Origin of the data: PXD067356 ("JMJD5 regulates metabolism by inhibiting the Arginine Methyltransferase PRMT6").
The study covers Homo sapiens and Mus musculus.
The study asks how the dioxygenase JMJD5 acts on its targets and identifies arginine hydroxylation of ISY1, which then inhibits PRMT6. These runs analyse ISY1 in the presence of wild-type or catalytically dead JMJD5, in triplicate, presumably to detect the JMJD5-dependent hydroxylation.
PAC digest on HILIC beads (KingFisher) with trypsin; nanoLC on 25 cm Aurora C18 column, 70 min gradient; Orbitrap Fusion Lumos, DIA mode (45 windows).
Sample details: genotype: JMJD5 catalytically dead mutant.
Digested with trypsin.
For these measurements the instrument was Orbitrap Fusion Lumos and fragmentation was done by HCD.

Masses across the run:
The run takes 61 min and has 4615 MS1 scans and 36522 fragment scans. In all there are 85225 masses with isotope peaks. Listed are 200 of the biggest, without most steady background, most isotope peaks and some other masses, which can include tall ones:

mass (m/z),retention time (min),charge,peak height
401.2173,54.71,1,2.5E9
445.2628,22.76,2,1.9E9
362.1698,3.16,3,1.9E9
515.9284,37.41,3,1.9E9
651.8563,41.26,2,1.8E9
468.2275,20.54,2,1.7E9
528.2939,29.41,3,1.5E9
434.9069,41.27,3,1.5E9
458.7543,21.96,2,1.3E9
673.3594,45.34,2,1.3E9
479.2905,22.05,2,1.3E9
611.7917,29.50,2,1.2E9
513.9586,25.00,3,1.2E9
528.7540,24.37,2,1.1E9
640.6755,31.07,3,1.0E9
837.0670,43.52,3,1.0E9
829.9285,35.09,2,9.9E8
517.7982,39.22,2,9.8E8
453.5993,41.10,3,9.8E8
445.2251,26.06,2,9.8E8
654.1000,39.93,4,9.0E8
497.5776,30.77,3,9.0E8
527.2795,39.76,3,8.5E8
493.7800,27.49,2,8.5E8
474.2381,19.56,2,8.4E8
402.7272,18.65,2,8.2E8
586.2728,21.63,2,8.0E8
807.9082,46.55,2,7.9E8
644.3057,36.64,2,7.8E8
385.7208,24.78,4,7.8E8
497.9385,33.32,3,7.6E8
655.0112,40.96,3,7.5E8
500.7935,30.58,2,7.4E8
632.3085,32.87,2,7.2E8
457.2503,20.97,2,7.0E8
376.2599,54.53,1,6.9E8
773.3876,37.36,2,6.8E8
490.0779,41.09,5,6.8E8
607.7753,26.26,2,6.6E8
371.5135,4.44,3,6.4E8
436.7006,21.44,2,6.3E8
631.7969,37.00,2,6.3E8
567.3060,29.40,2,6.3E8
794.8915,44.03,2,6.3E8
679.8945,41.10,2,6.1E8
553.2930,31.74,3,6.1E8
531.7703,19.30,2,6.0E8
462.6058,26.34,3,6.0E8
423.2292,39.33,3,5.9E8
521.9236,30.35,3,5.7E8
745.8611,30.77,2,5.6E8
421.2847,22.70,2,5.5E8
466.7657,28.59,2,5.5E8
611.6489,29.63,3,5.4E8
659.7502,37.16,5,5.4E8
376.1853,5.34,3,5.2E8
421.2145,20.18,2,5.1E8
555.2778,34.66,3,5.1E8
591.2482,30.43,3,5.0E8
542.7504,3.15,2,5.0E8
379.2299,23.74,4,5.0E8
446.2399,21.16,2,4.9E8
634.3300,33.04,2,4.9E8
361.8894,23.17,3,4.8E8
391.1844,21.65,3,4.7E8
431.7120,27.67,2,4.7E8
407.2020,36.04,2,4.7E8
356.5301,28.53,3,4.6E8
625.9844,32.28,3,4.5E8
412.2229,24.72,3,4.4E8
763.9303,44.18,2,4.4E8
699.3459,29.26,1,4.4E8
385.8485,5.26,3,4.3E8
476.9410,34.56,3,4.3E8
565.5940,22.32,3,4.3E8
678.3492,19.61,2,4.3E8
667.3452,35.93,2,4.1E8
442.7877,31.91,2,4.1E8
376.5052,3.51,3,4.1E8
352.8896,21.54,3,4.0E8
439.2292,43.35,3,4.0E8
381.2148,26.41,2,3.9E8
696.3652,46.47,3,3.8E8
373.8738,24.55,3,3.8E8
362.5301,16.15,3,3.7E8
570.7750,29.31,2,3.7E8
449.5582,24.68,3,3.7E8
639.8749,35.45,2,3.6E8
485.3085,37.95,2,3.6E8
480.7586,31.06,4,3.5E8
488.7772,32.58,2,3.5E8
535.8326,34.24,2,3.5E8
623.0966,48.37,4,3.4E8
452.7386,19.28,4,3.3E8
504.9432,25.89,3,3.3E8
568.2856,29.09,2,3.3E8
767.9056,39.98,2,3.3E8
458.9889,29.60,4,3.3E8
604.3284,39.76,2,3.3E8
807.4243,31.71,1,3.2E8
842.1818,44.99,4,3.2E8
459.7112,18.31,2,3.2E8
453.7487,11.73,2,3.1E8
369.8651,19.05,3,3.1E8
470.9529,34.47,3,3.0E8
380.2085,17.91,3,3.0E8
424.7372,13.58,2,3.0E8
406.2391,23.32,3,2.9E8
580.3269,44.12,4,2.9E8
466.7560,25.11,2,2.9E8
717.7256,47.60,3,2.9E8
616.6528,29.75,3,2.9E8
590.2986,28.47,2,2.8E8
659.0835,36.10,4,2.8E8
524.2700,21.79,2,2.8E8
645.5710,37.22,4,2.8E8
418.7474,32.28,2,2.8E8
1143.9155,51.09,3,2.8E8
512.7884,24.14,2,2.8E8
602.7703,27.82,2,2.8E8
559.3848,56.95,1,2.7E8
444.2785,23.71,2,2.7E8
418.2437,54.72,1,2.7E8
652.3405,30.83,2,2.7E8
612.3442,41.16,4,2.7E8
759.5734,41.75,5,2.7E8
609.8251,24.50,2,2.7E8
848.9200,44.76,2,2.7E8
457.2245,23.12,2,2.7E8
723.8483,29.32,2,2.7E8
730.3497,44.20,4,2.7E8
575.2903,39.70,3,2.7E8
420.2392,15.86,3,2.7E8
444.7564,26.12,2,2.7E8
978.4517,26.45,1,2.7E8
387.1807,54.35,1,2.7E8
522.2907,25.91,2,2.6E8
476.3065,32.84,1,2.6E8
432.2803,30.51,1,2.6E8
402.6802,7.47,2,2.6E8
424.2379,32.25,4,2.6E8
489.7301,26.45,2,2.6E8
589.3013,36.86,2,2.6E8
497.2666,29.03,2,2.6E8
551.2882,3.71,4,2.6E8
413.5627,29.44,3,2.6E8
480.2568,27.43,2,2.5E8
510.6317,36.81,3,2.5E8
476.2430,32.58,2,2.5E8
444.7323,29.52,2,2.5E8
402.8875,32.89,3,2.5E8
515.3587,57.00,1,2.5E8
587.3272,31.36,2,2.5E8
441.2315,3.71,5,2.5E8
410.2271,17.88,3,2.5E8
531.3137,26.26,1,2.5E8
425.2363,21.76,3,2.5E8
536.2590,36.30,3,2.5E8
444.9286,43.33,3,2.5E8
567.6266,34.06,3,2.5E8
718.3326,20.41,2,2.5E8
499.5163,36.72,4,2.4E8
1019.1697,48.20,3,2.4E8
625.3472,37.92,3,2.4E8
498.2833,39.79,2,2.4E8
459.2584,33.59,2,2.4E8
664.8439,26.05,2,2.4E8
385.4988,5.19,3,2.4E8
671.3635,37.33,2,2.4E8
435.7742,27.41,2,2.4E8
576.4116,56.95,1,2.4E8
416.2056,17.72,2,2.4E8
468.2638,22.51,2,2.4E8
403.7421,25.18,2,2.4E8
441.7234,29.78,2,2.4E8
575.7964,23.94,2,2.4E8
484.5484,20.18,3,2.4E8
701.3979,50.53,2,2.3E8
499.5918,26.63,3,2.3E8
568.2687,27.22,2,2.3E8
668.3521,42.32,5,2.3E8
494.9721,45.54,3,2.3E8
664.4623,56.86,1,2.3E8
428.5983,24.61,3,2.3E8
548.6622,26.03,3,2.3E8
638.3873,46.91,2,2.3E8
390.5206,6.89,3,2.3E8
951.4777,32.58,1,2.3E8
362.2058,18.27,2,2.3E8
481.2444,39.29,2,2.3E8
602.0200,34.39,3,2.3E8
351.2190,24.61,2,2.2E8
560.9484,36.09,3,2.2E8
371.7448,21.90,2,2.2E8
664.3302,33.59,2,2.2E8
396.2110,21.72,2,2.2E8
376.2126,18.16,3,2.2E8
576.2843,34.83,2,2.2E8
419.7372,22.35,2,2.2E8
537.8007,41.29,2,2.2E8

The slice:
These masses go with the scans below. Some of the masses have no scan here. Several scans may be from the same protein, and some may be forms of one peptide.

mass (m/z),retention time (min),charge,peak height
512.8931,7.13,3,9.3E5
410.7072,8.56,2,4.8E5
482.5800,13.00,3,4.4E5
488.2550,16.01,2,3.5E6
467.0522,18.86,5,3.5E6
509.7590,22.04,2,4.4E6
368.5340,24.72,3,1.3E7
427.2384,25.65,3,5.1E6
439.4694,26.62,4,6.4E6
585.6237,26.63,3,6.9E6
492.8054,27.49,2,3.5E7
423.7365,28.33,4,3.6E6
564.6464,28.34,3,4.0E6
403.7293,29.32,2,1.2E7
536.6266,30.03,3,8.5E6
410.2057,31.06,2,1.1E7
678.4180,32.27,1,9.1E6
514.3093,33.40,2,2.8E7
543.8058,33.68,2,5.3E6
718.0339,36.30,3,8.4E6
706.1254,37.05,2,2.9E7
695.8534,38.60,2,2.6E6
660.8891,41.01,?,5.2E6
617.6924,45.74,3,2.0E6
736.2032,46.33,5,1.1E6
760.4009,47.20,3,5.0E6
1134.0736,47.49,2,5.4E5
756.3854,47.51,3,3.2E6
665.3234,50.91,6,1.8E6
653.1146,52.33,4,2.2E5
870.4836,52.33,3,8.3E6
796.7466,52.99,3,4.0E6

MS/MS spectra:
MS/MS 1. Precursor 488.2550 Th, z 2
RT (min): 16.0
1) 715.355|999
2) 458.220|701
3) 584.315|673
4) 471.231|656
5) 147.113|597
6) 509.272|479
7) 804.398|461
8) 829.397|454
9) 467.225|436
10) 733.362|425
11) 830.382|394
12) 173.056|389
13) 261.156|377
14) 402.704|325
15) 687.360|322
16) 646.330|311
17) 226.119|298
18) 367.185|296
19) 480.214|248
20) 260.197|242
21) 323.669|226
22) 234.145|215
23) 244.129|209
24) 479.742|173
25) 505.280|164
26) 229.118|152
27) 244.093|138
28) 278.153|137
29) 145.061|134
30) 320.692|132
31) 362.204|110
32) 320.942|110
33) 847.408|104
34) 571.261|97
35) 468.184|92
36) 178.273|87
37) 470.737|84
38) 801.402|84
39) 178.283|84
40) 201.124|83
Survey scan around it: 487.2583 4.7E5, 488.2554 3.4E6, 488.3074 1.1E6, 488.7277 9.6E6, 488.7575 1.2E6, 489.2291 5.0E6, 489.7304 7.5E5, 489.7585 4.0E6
Putative peptide: ARGADLMNK
P(correct): 95%
Other contenders: nothing close
Labelled peaks: {"147.113": "y1", "244.093": "int GAD", "244.129": "y2-17", "261.156": "y2", "471.231": "b5", "479.742": "parent-17^2+", "505.280": "y4", "584.315": "b6", "687.360": "a7", "715.355": "b7", "801.402": "a8", "829.397": "b8"}

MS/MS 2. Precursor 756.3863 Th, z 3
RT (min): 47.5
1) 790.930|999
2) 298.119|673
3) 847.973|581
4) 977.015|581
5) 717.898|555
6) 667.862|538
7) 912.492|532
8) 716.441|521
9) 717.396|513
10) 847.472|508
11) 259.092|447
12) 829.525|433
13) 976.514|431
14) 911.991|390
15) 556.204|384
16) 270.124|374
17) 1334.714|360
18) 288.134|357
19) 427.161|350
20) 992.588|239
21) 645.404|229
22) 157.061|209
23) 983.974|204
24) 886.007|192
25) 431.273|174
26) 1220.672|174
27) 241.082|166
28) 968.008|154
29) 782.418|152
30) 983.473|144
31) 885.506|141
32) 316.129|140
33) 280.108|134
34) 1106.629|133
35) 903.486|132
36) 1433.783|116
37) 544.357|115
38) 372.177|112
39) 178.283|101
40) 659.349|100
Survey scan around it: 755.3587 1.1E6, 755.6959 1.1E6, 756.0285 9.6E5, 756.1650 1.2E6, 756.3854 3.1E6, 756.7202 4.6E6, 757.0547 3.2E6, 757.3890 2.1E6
Putative peptide: EWEELFVNNNYLATIRQK
P(correct): 99%
Other contenders: nothing close
Labelled peaks: {"241.082": "int EE-18", "259.092": "int EE", "288.134": "a2", "298.119": "b2-18", "316.129": "b2", "372.177": "int EEL", "427.161": "b3-18", "431.273": "y3", "544.357": "y4", "556.204": "b4-18", "645.404": "y5", "659.349": "y11-17^2+", "667.862": "y11^2+", "716.441": "y6", "717.396": "y12^2+", "717.898": "y12^2+ isotope", "782.418": "y13-17^2+", "790.930": "y13^2+", "829.525": "y7", "847.472": "y14^2+", "847.973": "y14^2+ isotope", "903.486": "y15-17^2+", "911.991": "y15^2+", "912.492": "y15^2+ isotope", "968.008": "y16-17^2+", "976.514": "y16^2+", "977.015": "y16^2+ isotope", "992.588": "y8", "1106.629": "y9", "1220.672": "y10", "1334.714": "y11", "1433.783": "y12"}

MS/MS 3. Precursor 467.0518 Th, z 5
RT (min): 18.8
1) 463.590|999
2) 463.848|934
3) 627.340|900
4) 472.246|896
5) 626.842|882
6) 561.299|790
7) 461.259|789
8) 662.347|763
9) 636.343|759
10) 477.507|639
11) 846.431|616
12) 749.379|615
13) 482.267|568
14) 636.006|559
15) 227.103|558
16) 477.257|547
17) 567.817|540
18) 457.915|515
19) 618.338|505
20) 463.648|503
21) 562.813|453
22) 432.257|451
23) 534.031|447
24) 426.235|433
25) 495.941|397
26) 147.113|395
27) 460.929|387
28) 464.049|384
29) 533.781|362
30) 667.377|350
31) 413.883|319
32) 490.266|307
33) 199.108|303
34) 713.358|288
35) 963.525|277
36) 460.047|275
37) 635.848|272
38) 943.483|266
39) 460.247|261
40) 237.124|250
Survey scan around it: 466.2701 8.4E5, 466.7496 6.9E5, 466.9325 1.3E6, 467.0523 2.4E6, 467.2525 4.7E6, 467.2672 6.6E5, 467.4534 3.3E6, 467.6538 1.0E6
Putative peptide: no peptide assigned

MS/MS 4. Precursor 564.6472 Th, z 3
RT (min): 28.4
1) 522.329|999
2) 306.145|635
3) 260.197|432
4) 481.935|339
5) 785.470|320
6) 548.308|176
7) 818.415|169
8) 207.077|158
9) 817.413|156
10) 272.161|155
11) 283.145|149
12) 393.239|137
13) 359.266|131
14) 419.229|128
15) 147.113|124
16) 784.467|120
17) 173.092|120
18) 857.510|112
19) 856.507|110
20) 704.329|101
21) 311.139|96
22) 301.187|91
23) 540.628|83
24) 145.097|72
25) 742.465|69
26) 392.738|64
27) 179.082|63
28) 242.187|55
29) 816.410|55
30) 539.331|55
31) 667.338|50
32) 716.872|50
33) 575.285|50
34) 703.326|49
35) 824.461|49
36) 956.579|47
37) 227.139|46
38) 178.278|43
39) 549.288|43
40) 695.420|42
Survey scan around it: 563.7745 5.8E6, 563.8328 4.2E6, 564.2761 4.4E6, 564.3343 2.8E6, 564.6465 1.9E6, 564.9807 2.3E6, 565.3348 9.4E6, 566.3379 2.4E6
Putative peptide: TPRALPTMEAHQVIK
P(correct): 90%
Other contenders: nothing close
Labelled peaks: {"147.113": "y1", "242.187": "y2-18", "260.197": "y2", "359.266": "y3", "539.331": "b5", "667.338": "b12^2+", "695.420": "y6", "716.872": "b13^2+", "824.461": "y7"}

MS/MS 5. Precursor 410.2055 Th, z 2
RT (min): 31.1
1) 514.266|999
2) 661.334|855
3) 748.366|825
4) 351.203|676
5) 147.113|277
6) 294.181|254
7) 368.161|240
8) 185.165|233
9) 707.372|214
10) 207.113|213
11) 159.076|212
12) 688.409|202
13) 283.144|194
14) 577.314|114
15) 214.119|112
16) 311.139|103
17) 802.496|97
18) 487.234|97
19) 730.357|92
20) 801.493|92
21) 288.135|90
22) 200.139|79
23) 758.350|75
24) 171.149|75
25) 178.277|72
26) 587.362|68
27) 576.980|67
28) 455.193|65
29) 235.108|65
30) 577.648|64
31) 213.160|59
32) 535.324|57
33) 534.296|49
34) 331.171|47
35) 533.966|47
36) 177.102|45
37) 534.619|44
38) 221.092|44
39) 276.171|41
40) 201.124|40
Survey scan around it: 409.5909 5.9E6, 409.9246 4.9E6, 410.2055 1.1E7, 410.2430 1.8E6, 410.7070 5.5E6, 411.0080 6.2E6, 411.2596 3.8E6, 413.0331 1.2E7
Putative peptide: ASFYGFK
P(correct): 99%
Other contenders: nothing close
Labelled peaks: {"147.113": "y1", "159.076": "b2", "207.113": "int SF-28", "221.092": "int YG", "235.108": "int SF", "276.171": "y2-18", "283.144": "int FY-28", "288.135": "b3-18", "294.181": "y2", "311.139": "int FY", "331.171": "y5^2+", "351.203": "y3", "368.161": "int FYG", "455.193": "int SFYG", "514.266": "y4", "661.334": "y5", "730.357": "y6-18", "748.366": "y6"}

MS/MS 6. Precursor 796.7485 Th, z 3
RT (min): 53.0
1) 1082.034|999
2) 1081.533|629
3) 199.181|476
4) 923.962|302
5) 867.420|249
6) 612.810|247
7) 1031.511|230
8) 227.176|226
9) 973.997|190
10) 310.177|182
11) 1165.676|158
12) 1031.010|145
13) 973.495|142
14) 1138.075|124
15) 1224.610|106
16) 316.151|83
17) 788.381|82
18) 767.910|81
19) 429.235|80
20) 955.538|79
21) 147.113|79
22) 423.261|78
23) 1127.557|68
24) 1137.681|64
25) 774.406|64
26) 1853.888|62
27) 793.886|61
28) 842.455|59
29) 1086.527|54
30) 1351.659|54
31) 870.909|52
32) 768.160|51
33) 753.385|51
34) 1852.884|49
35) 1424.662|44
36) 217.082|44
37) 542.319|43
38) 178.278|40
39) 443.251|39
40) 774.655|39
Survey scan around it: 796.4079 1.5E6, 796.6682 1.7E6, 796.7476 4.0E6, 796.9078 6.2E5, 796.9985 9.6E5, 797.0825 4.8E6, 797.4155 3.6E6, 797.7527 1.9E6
Putative peptide: ILTDVLFC(cam)YARENEQLLYK
P(correct): 99%
Other contenders: nothing close
Labelled peaks: {"147.113": "y1", "199.181": "a2", "217.082": "int TD", "227.176": "b2", "310.177": "y2", "316.151": "int TDV", "423.261": "y3", "429.235": "int LTDV", "443.251": "b4", "542.319": "b5", "793.886": "y12^2+", "867.420": "y13^2+", "923.962": "y14^2+", "973.495": "y15^2+", "973.997": "y15^2+ isotope", "1031.010": "y16^2+", "1031.511": "b17-17^2+", "1081.533": "y17^2+", "1082.034": "y17^2+ isotope", "1138.075": "y18^2+", "1852.884": "b15", "1853.888": "b15 isotope"}
Apparently also in the isolation window: LRC(cam)LLADLPLPPELPGGDDLSK/3 at m/z 797.10, with y8 788.381, b7 842.455, b8 955.538, y11 1127.557, b10 1165.676, y12 1224.610

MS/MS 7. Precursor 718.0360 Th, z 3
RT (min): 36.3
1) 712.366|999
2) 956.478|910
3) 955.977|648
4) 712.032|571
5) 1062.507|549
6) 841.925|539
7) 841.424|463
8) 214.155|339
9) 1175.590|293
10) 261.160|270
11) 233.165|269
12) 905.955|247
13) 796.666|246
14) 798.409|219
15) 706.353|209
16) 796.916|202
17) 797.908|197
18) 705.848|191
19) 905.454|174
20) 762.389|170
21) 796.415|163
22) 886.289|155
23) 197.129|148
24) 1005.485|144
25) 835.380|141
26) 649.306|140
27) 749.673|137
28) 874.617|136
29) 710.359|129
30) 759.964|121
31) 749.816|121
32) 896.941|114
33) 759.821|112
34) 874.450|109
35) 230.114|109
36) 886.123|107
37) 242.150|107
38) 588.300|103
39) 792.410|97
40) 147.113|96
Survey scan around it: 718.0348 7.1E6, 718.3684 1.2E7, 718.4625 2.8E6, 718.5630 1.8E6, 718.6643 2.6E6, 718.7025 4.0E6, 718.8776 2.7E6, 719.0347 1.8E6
Putative peptide: QITQSALLAEARSDYSEAAK
P(correct): 90%
Other contenders: nothing close
Labelled peaks: {"147.113": "y1", "214.155": "a2", "230.114": "int TQ", "242.150": "b2", "649.306": "y12^2+", "705.848": "y13^2+", "706.353": "y13^2+ isotope", "712.032": "parent-18^3+", "712.366": "parent-17^3+", "762.389": "y14^2+", "797.908": "y15^2+", "798.409": "y15^2+ isotope", "841.424": "y16^2+", "841.925": "y16^2+ isotope", "896.941": "y17-17^2+", "905.454": "y17^2+", "905.955": "y17^2+ isotope", "955.977": "y18^2+", "956.478": "y18^2+ isotope"}
Apparently also in the isolation window: LFIGGLNTETNEK/2 at m/z 718.37, with b2 261.160, y7 835.380, y9 1005.485, y10 1062.507, y11 1175.590

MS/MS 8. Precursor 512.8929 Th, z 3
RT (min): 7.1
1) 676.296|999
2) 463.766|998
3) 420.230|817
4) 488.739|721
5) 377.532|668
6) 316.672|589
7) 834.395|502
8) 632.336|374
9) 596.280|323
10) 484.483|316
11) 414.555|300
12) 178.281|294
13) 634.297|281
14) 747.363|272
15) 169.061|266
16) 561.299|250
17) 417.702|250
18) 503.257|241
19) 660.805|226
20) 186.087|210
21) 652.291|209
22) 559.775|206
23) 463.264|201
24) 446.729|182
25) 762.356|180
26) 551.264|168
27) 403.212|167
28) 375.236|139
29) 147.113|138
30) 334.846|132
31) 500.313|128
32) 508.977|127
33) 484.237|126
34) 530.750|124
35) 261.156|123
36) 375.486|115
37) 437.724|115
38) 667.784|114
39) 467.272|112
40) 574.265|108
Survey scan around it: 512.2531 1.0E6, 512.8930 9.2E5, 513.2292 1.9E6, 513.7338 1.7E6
Putative peptide: GQC(cam)GRDTGAMNQGGK
P(correct): 99%
Other contenders: nothing close
Labelled peaks: {"147.113": "y1", "169.061": "b2-17", "186.087": "b2", "261.156": "y3", "503.257": "y5", "596.280": "y12^2+", "634.297": "y6", "667.784": "y13-17^2+", "676.296": "y13^2+", "762.356": "y8"}

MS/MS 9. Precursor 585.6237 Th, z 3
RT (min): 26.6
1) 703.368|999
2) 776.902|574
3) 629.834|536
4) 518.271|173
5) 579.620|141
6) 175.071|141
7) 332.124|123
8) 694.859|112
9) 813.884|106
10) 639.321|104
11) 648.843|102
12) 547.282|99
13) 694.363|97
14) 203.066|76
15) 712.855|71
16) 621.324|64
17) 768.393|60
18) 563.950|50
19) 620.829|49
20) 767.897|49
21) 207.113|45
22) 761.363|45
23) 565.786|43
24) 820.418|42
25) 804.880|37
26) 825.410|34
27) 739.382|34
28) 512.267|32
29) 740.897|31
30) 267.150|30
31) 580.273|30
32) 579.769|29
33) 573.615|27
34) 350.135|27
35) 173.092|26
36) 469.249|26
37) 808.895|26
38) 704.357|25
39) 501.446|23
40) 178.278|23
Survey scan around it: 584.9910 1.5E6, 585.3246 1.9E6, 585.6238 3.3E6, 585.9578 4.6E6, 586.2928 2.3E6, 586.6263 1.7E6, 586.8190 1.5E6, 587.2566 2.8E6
Putative peptide: DSFFSNISRSRSHSK
P(correct): 90%
Other contenders: nothing close
Labelled peaks: {"175.071": "a2", "203.066": "b2", "332.124": "b3-18", "350.135": "b3", "469.249": "y12^3+", "518.271": "y13^3+", "547.282": "y14^3+", "579.620": "parent-18^3+", "620.829": "y11-18^2+", "621.324": "y11-17^2+", "629.834": "y11^2+", "694.363": "y12-18^2+", "694.859": "y12-17^2+", "703.368": "y12^2+", "761.363": "b13^2+", "767.897": "y13-18^2+", "768.393": "y13-17^2+", "776.902": "y13^2+", "804.880": "b14^2+", "820.418": "y14^2+"}

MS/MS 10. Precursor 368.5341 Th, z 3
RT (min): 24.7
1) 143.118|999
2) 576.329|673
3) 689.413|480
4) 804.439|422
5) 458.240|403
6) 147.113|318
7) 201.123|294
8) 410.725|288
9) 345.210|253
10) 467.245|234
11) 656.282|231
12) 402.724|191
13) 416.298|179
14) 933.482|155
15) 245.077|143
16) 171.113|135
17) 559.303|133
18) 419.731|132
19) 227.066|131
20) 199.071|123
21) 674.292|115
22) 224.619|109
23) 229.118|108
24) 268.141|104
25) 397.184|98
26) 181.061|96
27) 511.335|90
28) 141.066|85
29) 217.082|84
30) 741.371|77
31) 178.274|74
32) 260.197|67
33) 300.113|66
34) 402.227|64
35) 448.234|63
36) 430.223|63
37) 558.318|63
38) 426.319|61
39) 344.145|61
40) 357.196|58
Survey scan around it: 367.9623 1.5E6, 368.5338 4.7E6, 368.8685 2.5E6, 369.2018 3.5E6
Putative peptide: AVEDLC(cam)RIK
P(correct): 99%
Other contenders: nothing close
Labelled peaks: {"143.118": "a2", "147.113": "y1", "171.113": "b2", "201.123": "int VE-28", "217.082": "int ED-28", "227.066": "int ED-18", "229.118": "int VE", "245.077": "int ED", "260.197": "y2", "344.145": "int VED", "345.210": "y5^2+", "402.724": "y6^2+", "416.298": "y3", "430.223": "int LC(cam)R", "458.240": "y7-18^2+", "467.245": "y7^2+", "558.318": "y4-18", "559.303": "y4-17", "576.329": "y4", "689.413": "y5", "804.439": "y6", "933.482": "y7"}

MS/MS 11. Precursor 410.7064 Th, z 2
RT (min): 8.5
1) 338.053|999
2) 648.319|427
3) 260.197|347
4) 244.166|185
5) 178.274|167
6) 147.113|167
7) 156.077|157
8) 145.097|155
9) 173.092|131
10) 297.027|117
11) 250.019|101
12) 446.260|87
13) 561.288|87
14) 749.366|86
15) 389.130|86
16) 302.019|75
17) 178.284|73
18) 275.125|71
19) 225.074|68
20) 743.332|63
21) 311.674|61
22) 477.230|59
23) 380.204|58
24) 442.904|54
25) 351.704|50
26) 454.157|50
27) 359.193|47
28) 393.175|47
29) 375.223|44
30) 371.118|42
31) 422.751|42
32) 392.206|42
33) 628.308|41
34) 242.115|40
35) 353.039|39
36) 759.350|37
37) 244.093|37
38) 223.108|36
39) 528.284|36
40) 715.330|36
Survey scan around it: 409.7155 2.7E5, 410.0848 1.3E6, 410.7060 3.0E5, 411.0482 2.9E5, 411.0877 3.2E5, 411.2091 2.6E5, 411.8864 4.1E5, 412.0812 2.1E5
Putative peptide: ATSDADLK
P(correct): 99%
Other contenders: nothing close
Labelled peaks: {"145.097": "a2", "147.113": "y1", "173.092": "b2", "242.115": "b3-18", "260.197": "y2", "375.223": "y3", "389.130": "int SDAD", "446.260": "y4", "561.288": "y5", "648.319": "y6", "749.366": "y7"}

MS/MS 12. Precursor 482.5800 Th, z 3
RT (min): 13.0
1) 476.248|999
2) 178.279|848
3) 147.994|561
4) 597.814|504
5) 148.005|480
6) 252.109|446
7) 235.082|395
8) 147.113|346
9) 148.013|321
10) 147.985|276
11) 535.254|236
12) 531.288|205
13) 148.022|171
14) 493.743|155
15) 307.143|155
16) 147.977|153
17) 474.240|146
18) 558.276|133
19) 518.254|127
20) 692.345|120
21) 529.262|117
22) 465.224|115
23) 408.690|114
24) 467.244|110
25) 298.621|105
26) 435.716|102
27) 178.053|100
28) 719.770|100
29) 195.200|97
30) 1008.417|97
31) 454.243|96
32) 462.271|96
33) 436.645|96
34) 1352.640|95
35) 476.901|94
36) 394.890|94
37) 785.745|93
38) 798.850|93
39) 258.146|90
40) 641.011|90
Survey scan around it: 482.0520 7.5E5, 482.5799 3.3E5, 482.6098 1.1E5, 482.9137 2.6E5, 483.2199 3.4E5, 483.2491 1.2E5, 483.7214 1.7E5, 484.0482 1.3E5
Putative peptide: NHFSRSSVAAGGQK
P(correct): 90%
Other contenders: nothing close
Labelled peaks: {"147.113": "y1", "235.082": "b2-17", "252.109": "b2", "258.146": "y2-17", "408.690": "b7^2+", "476.901": "parent-17^3+", "493.743": "b9^2+", "529.262": "b10^2+", "531.288": "y6", "597.814": "y12^2+"}

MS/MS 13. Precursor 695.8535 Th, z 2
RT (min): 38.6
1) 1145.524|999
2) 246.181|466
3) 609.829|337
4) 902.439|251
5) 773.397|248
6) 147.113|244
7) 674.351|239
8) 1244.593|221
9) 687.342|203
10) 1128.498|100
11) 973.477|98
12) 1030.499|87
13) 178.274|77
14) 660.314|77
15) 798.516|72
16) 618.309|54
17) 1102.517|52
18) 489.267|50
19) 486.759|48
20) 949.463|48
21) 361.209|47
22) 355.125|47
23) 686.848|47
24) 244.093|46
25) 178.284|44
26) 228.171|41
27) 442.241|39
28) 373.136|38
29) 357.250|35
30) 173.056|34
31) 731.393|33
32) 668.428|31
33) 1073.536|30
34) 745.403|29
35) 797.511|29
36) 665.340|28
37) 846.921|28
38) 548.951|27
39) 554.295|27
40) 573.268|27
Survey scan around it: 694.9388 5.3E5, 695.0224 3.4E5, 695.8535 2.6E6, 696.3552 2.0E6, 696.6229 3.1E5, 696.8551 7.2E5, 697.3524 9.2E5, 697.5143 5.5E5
Putative peptide: (carb)-ELRSMIEQDVK
P(correct): 85%
Other contenders: nothing close
Labelled peaks: {"147.113": "y1", "173.056": "b1", "228.171": "y2-18", "244.093": "int QD", "246.181": "y2", "355.125": "int EQD-18", "361.209": "y3", "373.136": "int EQD", "442.241": "b3", "489.267": "y4", "573.268": "b9^2+", "609.829": "y10^2+", "618.309": "y5", "660.314": "b5", "686.848": "parent-18^2+", "687.342": "parent-17^2+", "731.393": "y6", "745.403": "a6", "773.397": "b6", "902.439": "b7", "949.463": "y8", "1030.499": "b8", "1128.498": "b9-17", "1145.524": "b9", "1244.593": "b10"}

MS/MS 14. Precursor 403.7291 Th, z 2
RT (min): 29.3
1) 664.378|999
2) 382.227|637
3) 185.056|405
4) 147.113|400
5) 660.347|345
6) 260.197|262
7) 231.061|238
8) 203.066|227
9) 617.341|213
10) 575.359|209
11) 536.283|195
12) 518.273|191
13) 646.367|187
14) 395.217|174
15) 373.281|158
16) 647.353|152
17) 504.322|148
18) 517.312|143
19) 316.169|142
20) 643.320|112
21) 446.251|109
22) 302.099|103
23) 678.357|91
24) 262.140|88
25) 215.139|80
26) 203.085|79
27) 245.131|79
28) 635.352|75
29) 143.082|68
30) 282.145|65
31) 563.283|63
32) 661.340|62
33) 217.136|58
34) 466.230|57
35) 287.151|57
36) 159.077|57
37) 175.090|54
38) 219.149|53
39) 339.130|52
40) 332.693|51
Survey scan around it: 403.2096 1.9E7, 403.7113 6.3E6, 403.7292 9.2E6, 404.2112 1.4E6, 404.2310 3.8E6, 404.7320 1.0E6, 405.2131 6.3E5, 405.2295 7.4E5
Putative peptide: unidentified

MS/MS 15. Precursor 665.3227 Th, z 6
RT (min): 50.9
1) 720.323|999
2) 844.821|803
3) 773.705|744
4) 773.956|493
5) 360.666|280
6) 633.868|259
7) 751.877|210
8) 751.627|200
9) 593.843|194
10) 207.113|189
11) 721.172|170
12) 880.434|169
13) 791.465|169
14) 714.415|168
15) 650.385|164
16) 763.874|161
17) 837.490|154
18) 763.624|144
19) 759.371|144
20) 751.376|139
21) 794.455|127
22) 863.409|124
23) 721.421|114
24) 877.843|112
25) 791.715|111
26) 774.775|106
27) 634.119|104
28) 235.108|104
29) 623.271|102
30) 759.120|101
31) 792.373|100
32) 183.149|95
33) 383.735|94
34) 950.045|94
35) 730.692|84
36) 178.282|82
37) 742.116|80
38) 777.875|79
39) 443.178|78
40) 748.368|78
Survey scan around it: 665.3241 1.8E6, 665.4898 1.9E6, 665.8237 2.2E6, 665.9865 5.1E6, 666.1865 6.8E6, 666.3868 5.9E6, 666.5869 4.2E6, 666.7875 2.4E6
Putative peptide: QGMHELLAPIVFVLHC(cam)DHQAFLHASESAQPSEEMK
P(correct): 60%
Other contenders: nothing close
Labelled peaks: {"360.666": "y6^2+", "443.178": "int PSEE", "623.271": "y5", "720.323": "y6", "792.373": "b7-17", "863.409": "b8-17", "880.434": "b8"}

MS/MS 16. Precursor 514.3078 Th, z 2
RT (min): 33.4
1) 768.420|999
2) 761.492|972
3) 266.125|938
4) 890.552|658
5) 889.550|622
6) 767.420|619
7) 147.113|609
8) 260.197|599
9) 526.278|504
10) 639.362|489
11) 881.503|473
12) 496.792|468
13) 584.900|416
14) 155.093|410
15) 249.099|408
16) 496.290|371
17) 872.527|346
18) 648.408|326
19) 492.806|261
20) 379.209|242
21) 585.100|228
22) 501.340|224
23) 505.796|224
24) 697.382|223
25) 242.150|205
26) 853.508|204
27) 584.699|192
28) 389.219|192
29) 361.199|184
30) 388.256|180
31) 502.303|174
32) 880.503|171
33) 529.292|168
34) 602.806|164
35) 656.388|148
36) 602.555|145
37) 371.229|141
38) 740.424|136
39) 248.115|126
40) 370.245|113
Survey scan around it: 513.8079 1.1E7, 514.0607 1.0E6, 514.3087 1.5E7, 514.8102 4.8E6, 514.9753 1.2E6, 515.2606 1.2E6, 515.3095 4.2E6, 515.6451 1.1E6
Putative peptide: HQLFLQLK at M+1
P(correct): 90%
Other contenders: nothing close
Labelled peaks: {"147.113": "y1", "242.150": "int QL", "248.115": "b2-18", "249.099": "b2-17", "260.197": "y2", "266.125": "b2", "361.199": "b3-18", "370.245": "y3-18", "371.229": "y3-17", "379.209": "b3", "388.256": "y3", "389.219": "int QLF", "501.340": "y4", "502.303": "int QLFL", "526.278": "b4", "639.362": "b5", "648.408": "y5", "761.492": "y6", "767.420": "b6", "768.420": "b6 isotope", "872.527": "y7-17", "880.503": "b7", "881.503": "b7 isotope", "889.550": "y7", "890.552": "y7 isotope"}

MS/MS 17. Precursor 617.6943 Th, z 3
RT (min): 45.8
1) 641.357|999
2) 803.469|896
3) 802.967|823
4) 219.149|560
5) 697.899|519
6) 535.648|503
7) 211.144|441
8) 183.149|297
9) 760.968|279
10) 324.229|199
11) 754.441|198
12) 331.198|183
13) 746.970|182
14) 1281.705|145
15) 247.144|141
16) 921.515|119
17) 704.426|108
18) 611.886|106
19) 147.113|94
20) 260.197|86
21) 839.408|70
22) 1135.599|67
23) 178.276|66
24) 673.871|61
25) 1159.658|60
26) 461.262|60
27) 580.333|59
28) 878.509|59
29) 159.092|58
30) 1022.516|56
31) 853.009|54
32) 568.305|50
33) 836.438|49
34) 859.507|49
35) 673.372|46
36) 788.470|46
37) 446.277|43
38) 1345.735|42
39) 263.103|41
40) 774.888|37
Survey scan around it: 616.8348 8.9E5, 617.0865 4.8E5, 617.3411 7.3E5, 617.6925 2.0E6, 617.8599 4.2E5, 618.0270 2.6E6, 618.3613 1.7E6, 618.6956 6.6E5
Putative peptide: FVPLLPGNRSPNLWLK
P(correct): 90%
Other contenders: nothing close
Labelled peaks: {"147.113": "y1", "159.092": "Imm-W", "183.149": "int PL-28", "211.144": "int PL", "219.149": "a2", "247.144": "b2", "260.197": "y2", "324.229": "int PLL", "446.277": "y3", "535.648": "y14^3+", "641.357": "y11^2+", "697.899": "y12^2+", "754.441": "y13^2+", "802.967": "y14^2+", "803.469": "y14^2+ isotope", "1281.705": "y11"}

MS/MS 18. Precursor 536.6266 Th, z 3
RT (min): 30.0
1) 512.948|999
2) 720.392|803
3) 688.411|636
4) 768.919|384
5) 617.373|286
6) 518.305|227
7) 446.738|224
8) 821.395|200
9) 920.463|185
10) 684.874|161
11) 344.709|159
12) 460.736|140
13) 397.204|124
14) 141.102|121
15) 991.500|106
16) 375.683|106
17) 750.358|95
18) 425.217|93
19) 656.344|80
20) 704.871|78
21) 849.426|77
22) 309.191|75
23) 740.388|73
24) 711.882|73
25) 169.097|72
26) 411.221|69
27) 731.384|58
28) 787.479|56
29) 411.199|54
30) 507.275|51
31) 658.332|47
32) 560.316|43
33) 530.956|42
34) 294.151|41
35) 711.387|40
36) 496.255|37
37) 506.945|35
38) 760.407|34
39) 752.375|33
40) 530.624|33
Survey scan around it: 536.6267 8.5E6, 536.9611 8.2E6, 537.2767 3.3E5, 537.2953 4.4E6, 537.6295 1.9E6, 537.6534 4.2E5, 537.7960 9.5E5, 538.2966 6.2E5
Putative peptide: APAFRDYVAVARGSK
P(correct): 99%
Other contenders: nothing close
Labelled peaks: {"141.102": "a2", "169.097": "b2", "309.191": "y6^2+", "344.709": "y7^2+", "411.199": "b7^2+", "460.736": "b8^2+", "496.255": "b9^2+", "512.948": "y14^3+", "518.305": "y5", "530.624": "parent-18^3+", "530.956": "parent-17^3+", "617.373": "y6", "658.332": "b6", "684.874": "y12^2+", "688.411": "y7", "711.387": "y13-18^2+", "711.882": "y13-17^2+", "720.392": "y13^2+", "731.384": "b14^2+", "750.358": "int PAFRDY", "760.407": "y14-17^2+", "768.919": "y14^2+", "787.479": "y8", "821.395": "b7", "920.463": "b8", "991.500": "b9"}

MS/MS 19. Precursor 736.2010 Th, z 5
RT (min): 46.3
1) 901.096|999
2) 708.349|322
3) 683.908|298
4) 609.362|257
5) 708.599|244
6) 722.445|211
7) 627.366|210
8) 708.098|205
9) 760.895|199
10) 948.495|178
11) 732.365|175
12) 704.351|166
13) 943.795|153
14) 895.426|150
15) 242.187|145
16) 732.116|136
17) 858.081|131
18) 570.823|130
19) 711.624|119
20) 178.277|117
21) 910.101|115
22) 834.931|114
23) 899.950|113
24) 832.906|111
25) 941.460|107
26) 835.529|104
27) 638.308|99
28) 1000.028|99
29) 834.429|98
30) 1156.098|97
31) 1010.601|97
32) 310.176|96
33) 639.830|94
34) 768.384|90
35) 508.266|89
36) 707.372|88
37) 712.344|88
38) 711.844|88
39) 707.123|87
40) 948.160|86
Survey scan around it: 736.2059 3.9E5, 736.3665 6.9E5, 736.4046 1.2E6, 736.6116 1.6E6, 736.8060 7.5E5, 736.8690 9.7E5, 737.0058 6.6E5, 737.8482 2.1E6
Putative peptide: QLHRAGLLHNILPSQSTDLHHSVGTELLSLVYK
P(correct): 90%
Other contenders: nothing close
Labelled peaks: {"310.176": "y2", "570.823": "b10^2+", "609.362": "y5", "627.366": "b11^2+", "683.908": "b12^2+", "722.445": "y6", "835.529": "y7", "948.160": "b26^3+", "948.495": "b26^3+ isotope", "1000.028": "y18^2+", "1156.098": "y21^2+"}

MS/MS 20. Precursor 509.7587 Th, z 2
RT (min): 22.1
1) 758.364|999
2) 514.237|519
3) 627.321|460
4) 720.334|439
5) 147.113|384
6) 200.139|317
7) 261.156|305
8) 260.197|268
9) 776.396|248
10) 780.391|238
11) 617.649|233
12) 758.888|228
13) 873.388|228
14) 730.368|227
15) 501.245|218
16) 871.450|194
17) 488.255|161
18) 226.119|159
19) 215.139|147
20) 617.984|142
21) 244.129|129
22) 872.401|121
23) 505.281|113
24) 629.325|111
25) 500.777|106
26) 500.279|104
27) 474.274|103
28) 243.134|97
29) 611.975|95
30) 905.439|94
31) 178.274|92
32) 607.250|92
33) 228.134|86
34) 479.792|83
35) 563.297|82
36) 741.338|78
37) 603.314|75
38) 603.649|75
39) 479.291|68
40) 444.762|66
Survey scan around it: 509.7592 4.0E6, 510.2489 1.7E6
Against scan 1, the neutral mass is about 43.01 Da heavier. Recurring here: that scan's y1, y2 and y4. Shifted by that mass: scan 1's b5 to 514.237, b6 to 627.321, b7 to 758.364, b8 to 872.401.
Putative peptide: (carb)-ARGADLMNK
P(correct): 80%
Other contenders: nothing close
Labelled peaks: {"147.113": "y1", "244.129": "y2-17", "261.156": "y2", "488.255": "y4-17", "501.245": "parent-17^2+", "505.281": "y4", "514.237": "b5", "627.321": "b6", "730.368": "a7", "741.338": "b7-17", "758.364": "b7", "872.401": "b8"}

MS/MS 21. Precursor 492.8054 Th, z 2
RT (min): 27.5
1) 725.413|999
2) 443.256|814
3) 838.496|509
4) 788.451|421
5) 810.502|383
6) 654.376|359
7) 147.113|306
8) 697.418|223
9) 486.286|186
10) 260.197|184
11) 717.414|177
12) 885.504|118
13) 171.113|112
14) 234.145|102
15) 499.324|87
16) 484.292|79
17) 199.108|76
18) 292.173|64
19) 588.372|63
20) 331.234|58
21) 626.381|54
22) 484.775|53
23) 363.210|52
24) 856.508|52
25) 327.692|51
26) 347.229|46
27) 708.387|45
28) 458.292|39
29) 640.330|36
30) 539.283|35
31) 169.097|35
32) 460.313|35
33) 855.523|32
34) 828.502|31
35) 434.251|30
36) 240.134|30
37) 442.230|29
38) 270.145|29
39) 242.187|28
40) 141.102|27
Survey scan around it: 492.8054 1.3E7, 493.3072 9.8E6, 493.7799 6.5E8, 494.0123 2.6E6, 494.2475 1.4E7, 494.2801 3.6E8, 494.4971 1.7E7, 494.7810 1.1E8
Putative peptide: RMVVPAALK
P(correct): 99%
Other contenders: nothing close
Labelled peaks: {"141.102": "int PA-28", "147.113": "y1", "169.097": "int PA", "240.134": "int PAA", "242.187": "y2-18", "260.197": "y2", "292.173": "b5^2+", "327.692": "b6^2+", "331.234": "y3", "363.210": "b7^2+", "458.292": "a4", "484.292": "parent-17^2+", "486.286": "b4", "499.324": "y5", "626.381": "a6", "654.376": "b6", "697.418": "a7", "708.387": "b7-17", "725.413": "b7", "810.502": "a8", "828.502": "y8", "838.496": "b8"}
Apparently also in the isolation window: TPAEQLLSK/2 at m/z 493.78, with b2 199.108, y2 234.145, b3 270.145, y3 347.229, y4 460.313, y5 588.372, b6 640.330, y6 717.414, y7 788.451, y8 885.504

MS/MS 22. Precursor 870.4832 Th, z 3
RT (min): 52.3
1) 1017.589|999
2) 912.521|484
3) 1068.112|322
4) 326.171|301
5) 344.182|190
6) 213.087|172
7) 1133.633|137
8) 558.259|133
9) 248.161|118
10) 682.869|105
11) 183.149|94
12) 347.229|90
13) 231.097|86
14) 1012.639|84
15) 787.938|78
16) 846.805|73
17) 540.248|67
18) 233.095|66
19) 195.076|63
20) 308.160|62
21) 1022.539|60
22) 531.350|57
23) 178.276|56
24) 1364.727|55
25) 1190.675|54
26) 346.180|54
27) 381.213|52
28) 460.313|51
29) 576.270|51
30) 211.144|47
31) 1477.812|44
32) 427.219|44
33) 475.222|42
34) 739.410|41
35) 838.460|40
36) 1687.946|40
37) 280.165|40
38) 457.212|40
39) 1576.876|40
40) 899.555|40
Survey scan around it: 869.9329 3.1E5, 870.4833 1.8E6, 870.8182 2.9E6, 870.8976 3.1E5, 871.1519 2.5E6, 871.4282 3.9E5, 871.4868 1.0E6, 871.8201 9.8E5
Putative peptide: ETLMTPIPFARPQDLGPTIAIVTK
P(correct): 90%
Other contenders: nothing close
Labelled peaks: {"183.149": "int PI-28", "211.144": "int PI", "213.087": "b2-18", "231.097": "b2", "233.095": "int MT", "248.161": "y2", "326.171": "b3-18", "344.182": "b3", "346.180": "int TLM", "347.229": "y3", "457.212": "b4-18", "460.313": "y4", "475.222": "b4", "531.350": "y5", "558.259": "b5-18", "576.270": "b5", "899.555": "y9", "912.521": "y17^2+", "1012.639": "y10", "1017.589": "y19^2+", "1068.112": "y20^2+", "1133.633": "y21^2+"}

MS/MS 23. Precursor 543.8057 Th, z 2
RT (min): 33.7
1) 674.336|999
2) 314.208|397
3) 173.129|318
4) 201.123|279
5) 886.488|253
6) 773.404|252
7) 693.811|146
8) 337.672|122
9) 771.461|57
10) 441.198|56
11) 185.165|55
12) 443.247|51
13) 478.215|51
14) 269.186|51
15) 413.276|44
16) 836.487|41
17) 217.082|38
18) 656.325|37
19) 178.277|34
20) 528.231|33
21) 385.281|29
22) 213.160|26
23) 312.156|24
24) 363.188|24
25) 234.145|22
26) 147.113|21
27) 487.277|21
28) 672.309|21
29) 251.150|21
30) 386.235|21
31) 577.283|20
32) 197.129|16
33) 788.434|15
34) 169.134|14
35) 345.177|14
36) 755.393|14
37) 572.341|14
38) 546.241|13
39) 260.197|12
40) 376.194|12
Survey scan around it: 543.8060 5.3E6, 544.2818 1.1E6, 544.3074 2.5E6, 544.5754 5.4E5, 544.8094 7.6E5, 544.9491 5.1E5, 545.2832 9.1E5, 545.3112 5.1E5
Putative peptide: SLLVPVDESK
P(correct): 99%
Other contenders: nothing close
Labelled peaks: {"147.113": "y1", "169.134": "int VP-28", "173.129": "a2", "185.165": "int LV-28", "197.129": "int VP", "201.123": "b2", "213.160": "int LV", "217.082": "int ES", "234.145": "y2", "312.156": "int PVD", "314.208": "b3", "337.672": "y6^2+", "345.177": "y3-18", "363.188": "y3", "385.281": "a4", "413.276": "b4", "441.198": "int PVDE", "478.215": "y4", "528.231": "int PVDES", "577.283": "y5", "656.325": "y6-18", "674.336": "y6", "755.393": "y7-18", "773.404": "y7", "886.488": "y8"}

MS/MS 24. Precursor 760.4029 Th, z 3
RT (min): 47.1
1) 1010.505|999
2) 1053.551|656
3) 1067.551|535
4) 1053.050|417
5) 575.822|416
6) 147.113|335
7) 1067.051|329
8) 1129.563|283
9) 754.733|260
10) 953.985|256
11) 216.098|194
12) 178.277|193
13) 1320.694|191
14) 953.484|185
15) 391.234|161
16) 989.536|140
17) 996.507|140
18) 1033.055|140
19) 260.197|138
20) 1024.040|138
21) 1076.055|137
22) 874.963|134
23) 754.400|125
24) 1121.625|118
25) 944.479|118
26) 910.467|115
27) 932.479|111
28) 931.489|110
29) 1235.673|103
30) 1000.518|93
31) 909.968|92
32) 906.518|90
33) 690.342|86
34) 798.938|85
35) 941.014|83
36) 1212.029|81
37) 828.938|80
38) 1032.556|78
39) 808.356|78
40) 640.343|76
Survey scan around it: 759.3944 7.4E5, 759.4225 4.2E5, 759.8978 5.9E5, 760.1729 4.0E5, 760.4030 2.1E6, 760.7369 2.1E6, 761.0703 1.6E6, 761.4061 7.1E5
Putative peptide: SQWISRIEELRAWYSNIK
P(correct): 90%
Other contenders: nothing close
Labelled peaks: {"147.113": "y1", "216.098": "b2", "260.197": "y2", "575.822": "y9^2+", "640.343": "y10^2+", "754.400": "parent-18^3+", "754.733": "parent-17^3+", "909.968": "b14^2+", "910.467": "b14^2+ isotope", "944.479": "b15-18^2+", "953.484": "b15^2+", "953.985": "b15^2+ isotope", "1000.518": "b8", "1010.505": "b16^2+", "1024.040": "y16-17^2+", "1032.556": "y16^2+", "1033.055": "y16^2+ isotope", "1067.051": "b17^2+", "1067.551": "b17^2+ isotope", "1129.563": "b9"}

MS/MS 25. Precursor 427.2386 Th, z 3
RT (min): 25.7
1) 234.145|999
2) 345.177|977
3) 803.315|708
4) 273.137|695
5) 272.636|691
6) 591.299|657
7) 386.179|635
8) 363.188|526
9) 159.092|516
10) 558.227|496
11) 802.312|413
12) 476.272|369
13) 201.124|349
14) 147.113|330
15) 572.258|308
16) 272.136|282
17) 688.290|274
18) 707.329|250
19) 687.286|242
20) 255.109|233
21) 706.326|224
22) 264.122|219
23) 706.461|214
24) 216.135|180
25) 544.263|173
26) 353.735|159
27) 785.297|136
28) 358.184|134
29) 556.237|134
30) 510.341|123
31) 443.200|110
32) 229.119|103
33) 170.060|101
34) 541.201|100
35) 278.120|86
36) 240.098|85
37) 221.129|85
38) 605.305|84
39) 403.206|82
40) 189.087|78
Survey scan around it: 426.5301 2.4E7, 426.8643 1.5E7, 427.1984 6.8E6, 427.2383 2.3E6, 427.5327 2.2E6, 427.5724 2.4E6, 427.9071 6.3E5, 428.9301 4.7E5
Putative peptide: QQTSEPVHILK
P(correct): 90%
Other contenders: nothing close
Labelled peaks: {"147.113": "y1", "240.098": "b2-17", "353.735": "y6^2+", "510.341": "y4", "556.237": "b5-18", "706.461": "y6"}
Apparently also in the isolation window: DRNWDDIESK/3 at m/z 426.53, with y2 234.145, b2 272.136, y3 363.188, b3 386.179, y4 476.272, b4 572.258, y5 591.299, b5 687.286, y6 706.326, b6 802.312

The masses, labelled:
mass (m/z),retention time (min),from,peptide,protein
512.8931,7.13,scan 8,GQC(cam)GRDTGAMNQGGK,MYCBP2
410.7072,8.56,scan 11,ATSDADLK,MYCBP2
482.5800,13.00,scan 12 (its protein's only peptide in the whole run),NHFSRSSVAAGGQK,AGTPBP1 (rests on one peptide)
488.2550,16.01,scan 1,ARGADLMNK,TBC1D5
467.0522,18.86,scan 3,no label,-
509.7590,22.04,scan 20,(carb)-ARGADLMNK (uncertain),"TBC1D5, if the peptide is right"
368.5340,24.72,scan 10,AVEDLC(cam)RIK,MYCBP2
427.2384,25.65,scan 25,QQTSEPVHILK,MYCBP2
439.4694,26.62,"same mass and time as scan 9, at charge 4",DSFFSNISRSRSHSK,TBC1D5
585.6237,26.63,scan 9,DSFFSNISRSRSHSK,TBC1D5
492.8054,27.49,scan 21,RMVVPAALK,RPL13A (or a close relative)
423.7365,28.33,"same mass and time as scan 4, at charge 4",TPRALPTMEAHQVIK,MYCBP2
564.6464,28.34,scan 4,TPRALPTMEAHQVIK,MYCBP2
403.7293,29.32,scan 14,no label,-
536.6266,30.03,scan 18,APAFRDYVAVARGSK,PRKDC
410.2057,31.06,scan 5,ASFYGFK,MYCBP2
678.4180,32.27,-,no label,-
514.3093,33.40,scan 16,HQLFLQLK at M+1,GPS2
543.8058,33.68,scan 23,SLLVPVDESK,MYCBP2
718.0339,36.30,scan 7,QITQSALLAEARSDYSEAAK,PRKDC
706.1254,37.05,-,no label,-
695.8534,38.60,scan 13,(carb)-ELRSMIEQDVK,TBC1D5
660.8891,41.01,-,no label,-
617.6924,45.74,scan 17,FVPLLPGNRSPNLWLK,PRKDC
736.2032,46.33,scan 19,QLHRAGLLHNILPSQSTDLHHSVGTELLSLVYK,PRKDC
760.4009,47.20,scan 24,SQWISRIEELRAWYSNIK,TBC1D5
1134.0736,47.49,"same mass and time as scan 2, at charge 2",EWEELFVNNNYLATIRQK,TBC1D5
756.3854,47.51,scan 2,EWEELFVNNNYLATIRQK,TBC1D5
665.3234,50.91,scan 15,QGMHELLAPIVFVLHC(cam)DHQAFLHASESAQPSEEMK (uncertain),"TBC1D5, if the peptide is right"
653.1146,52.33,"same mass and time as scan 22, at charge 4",ETLMTPIPFARPQDLGPTIAIVTK,TBC1D5
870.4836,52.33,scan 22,ETLMTPIPFARPQDLGPTIAIVTK,TBC1D5
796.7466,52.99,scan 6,ILTDVLFC(cam)YARENEQLLYK,TBC1D5

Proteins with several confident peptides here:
- Scans 1, 2, 6, 9, 13, 22 and 24: 7 peptides of TBC1 domain family member 5 (TBC1D5, Q92609). These scans cover residues 58-75, 103-120, 158-168, 185-203, 277-300, 434-442 and 563-577 of its 795 residues. Scans 15 and 20 may belong here too.
- Scans 4, 5, 8, 10, 11, 23 and 25: 7 peptides of E3 ubiquitin-protein ligase MYCBP2 (MYCBP2, O75592). These scans cover residues 711-725, 1398-1408, 2133-2139, 2547-2556, 3331-3345, 3819-3827 and 3942-3949 of its 4678 residues.
- Scans 7, 17, 18 and 19: 4 peptides of DNA-dependent protein kinase catalytic subunit (PRKDC, P78527). These scans cover residues 1194-1209, 1457-1489, 2951-2970 and 4071-4085 of its 4128 residues.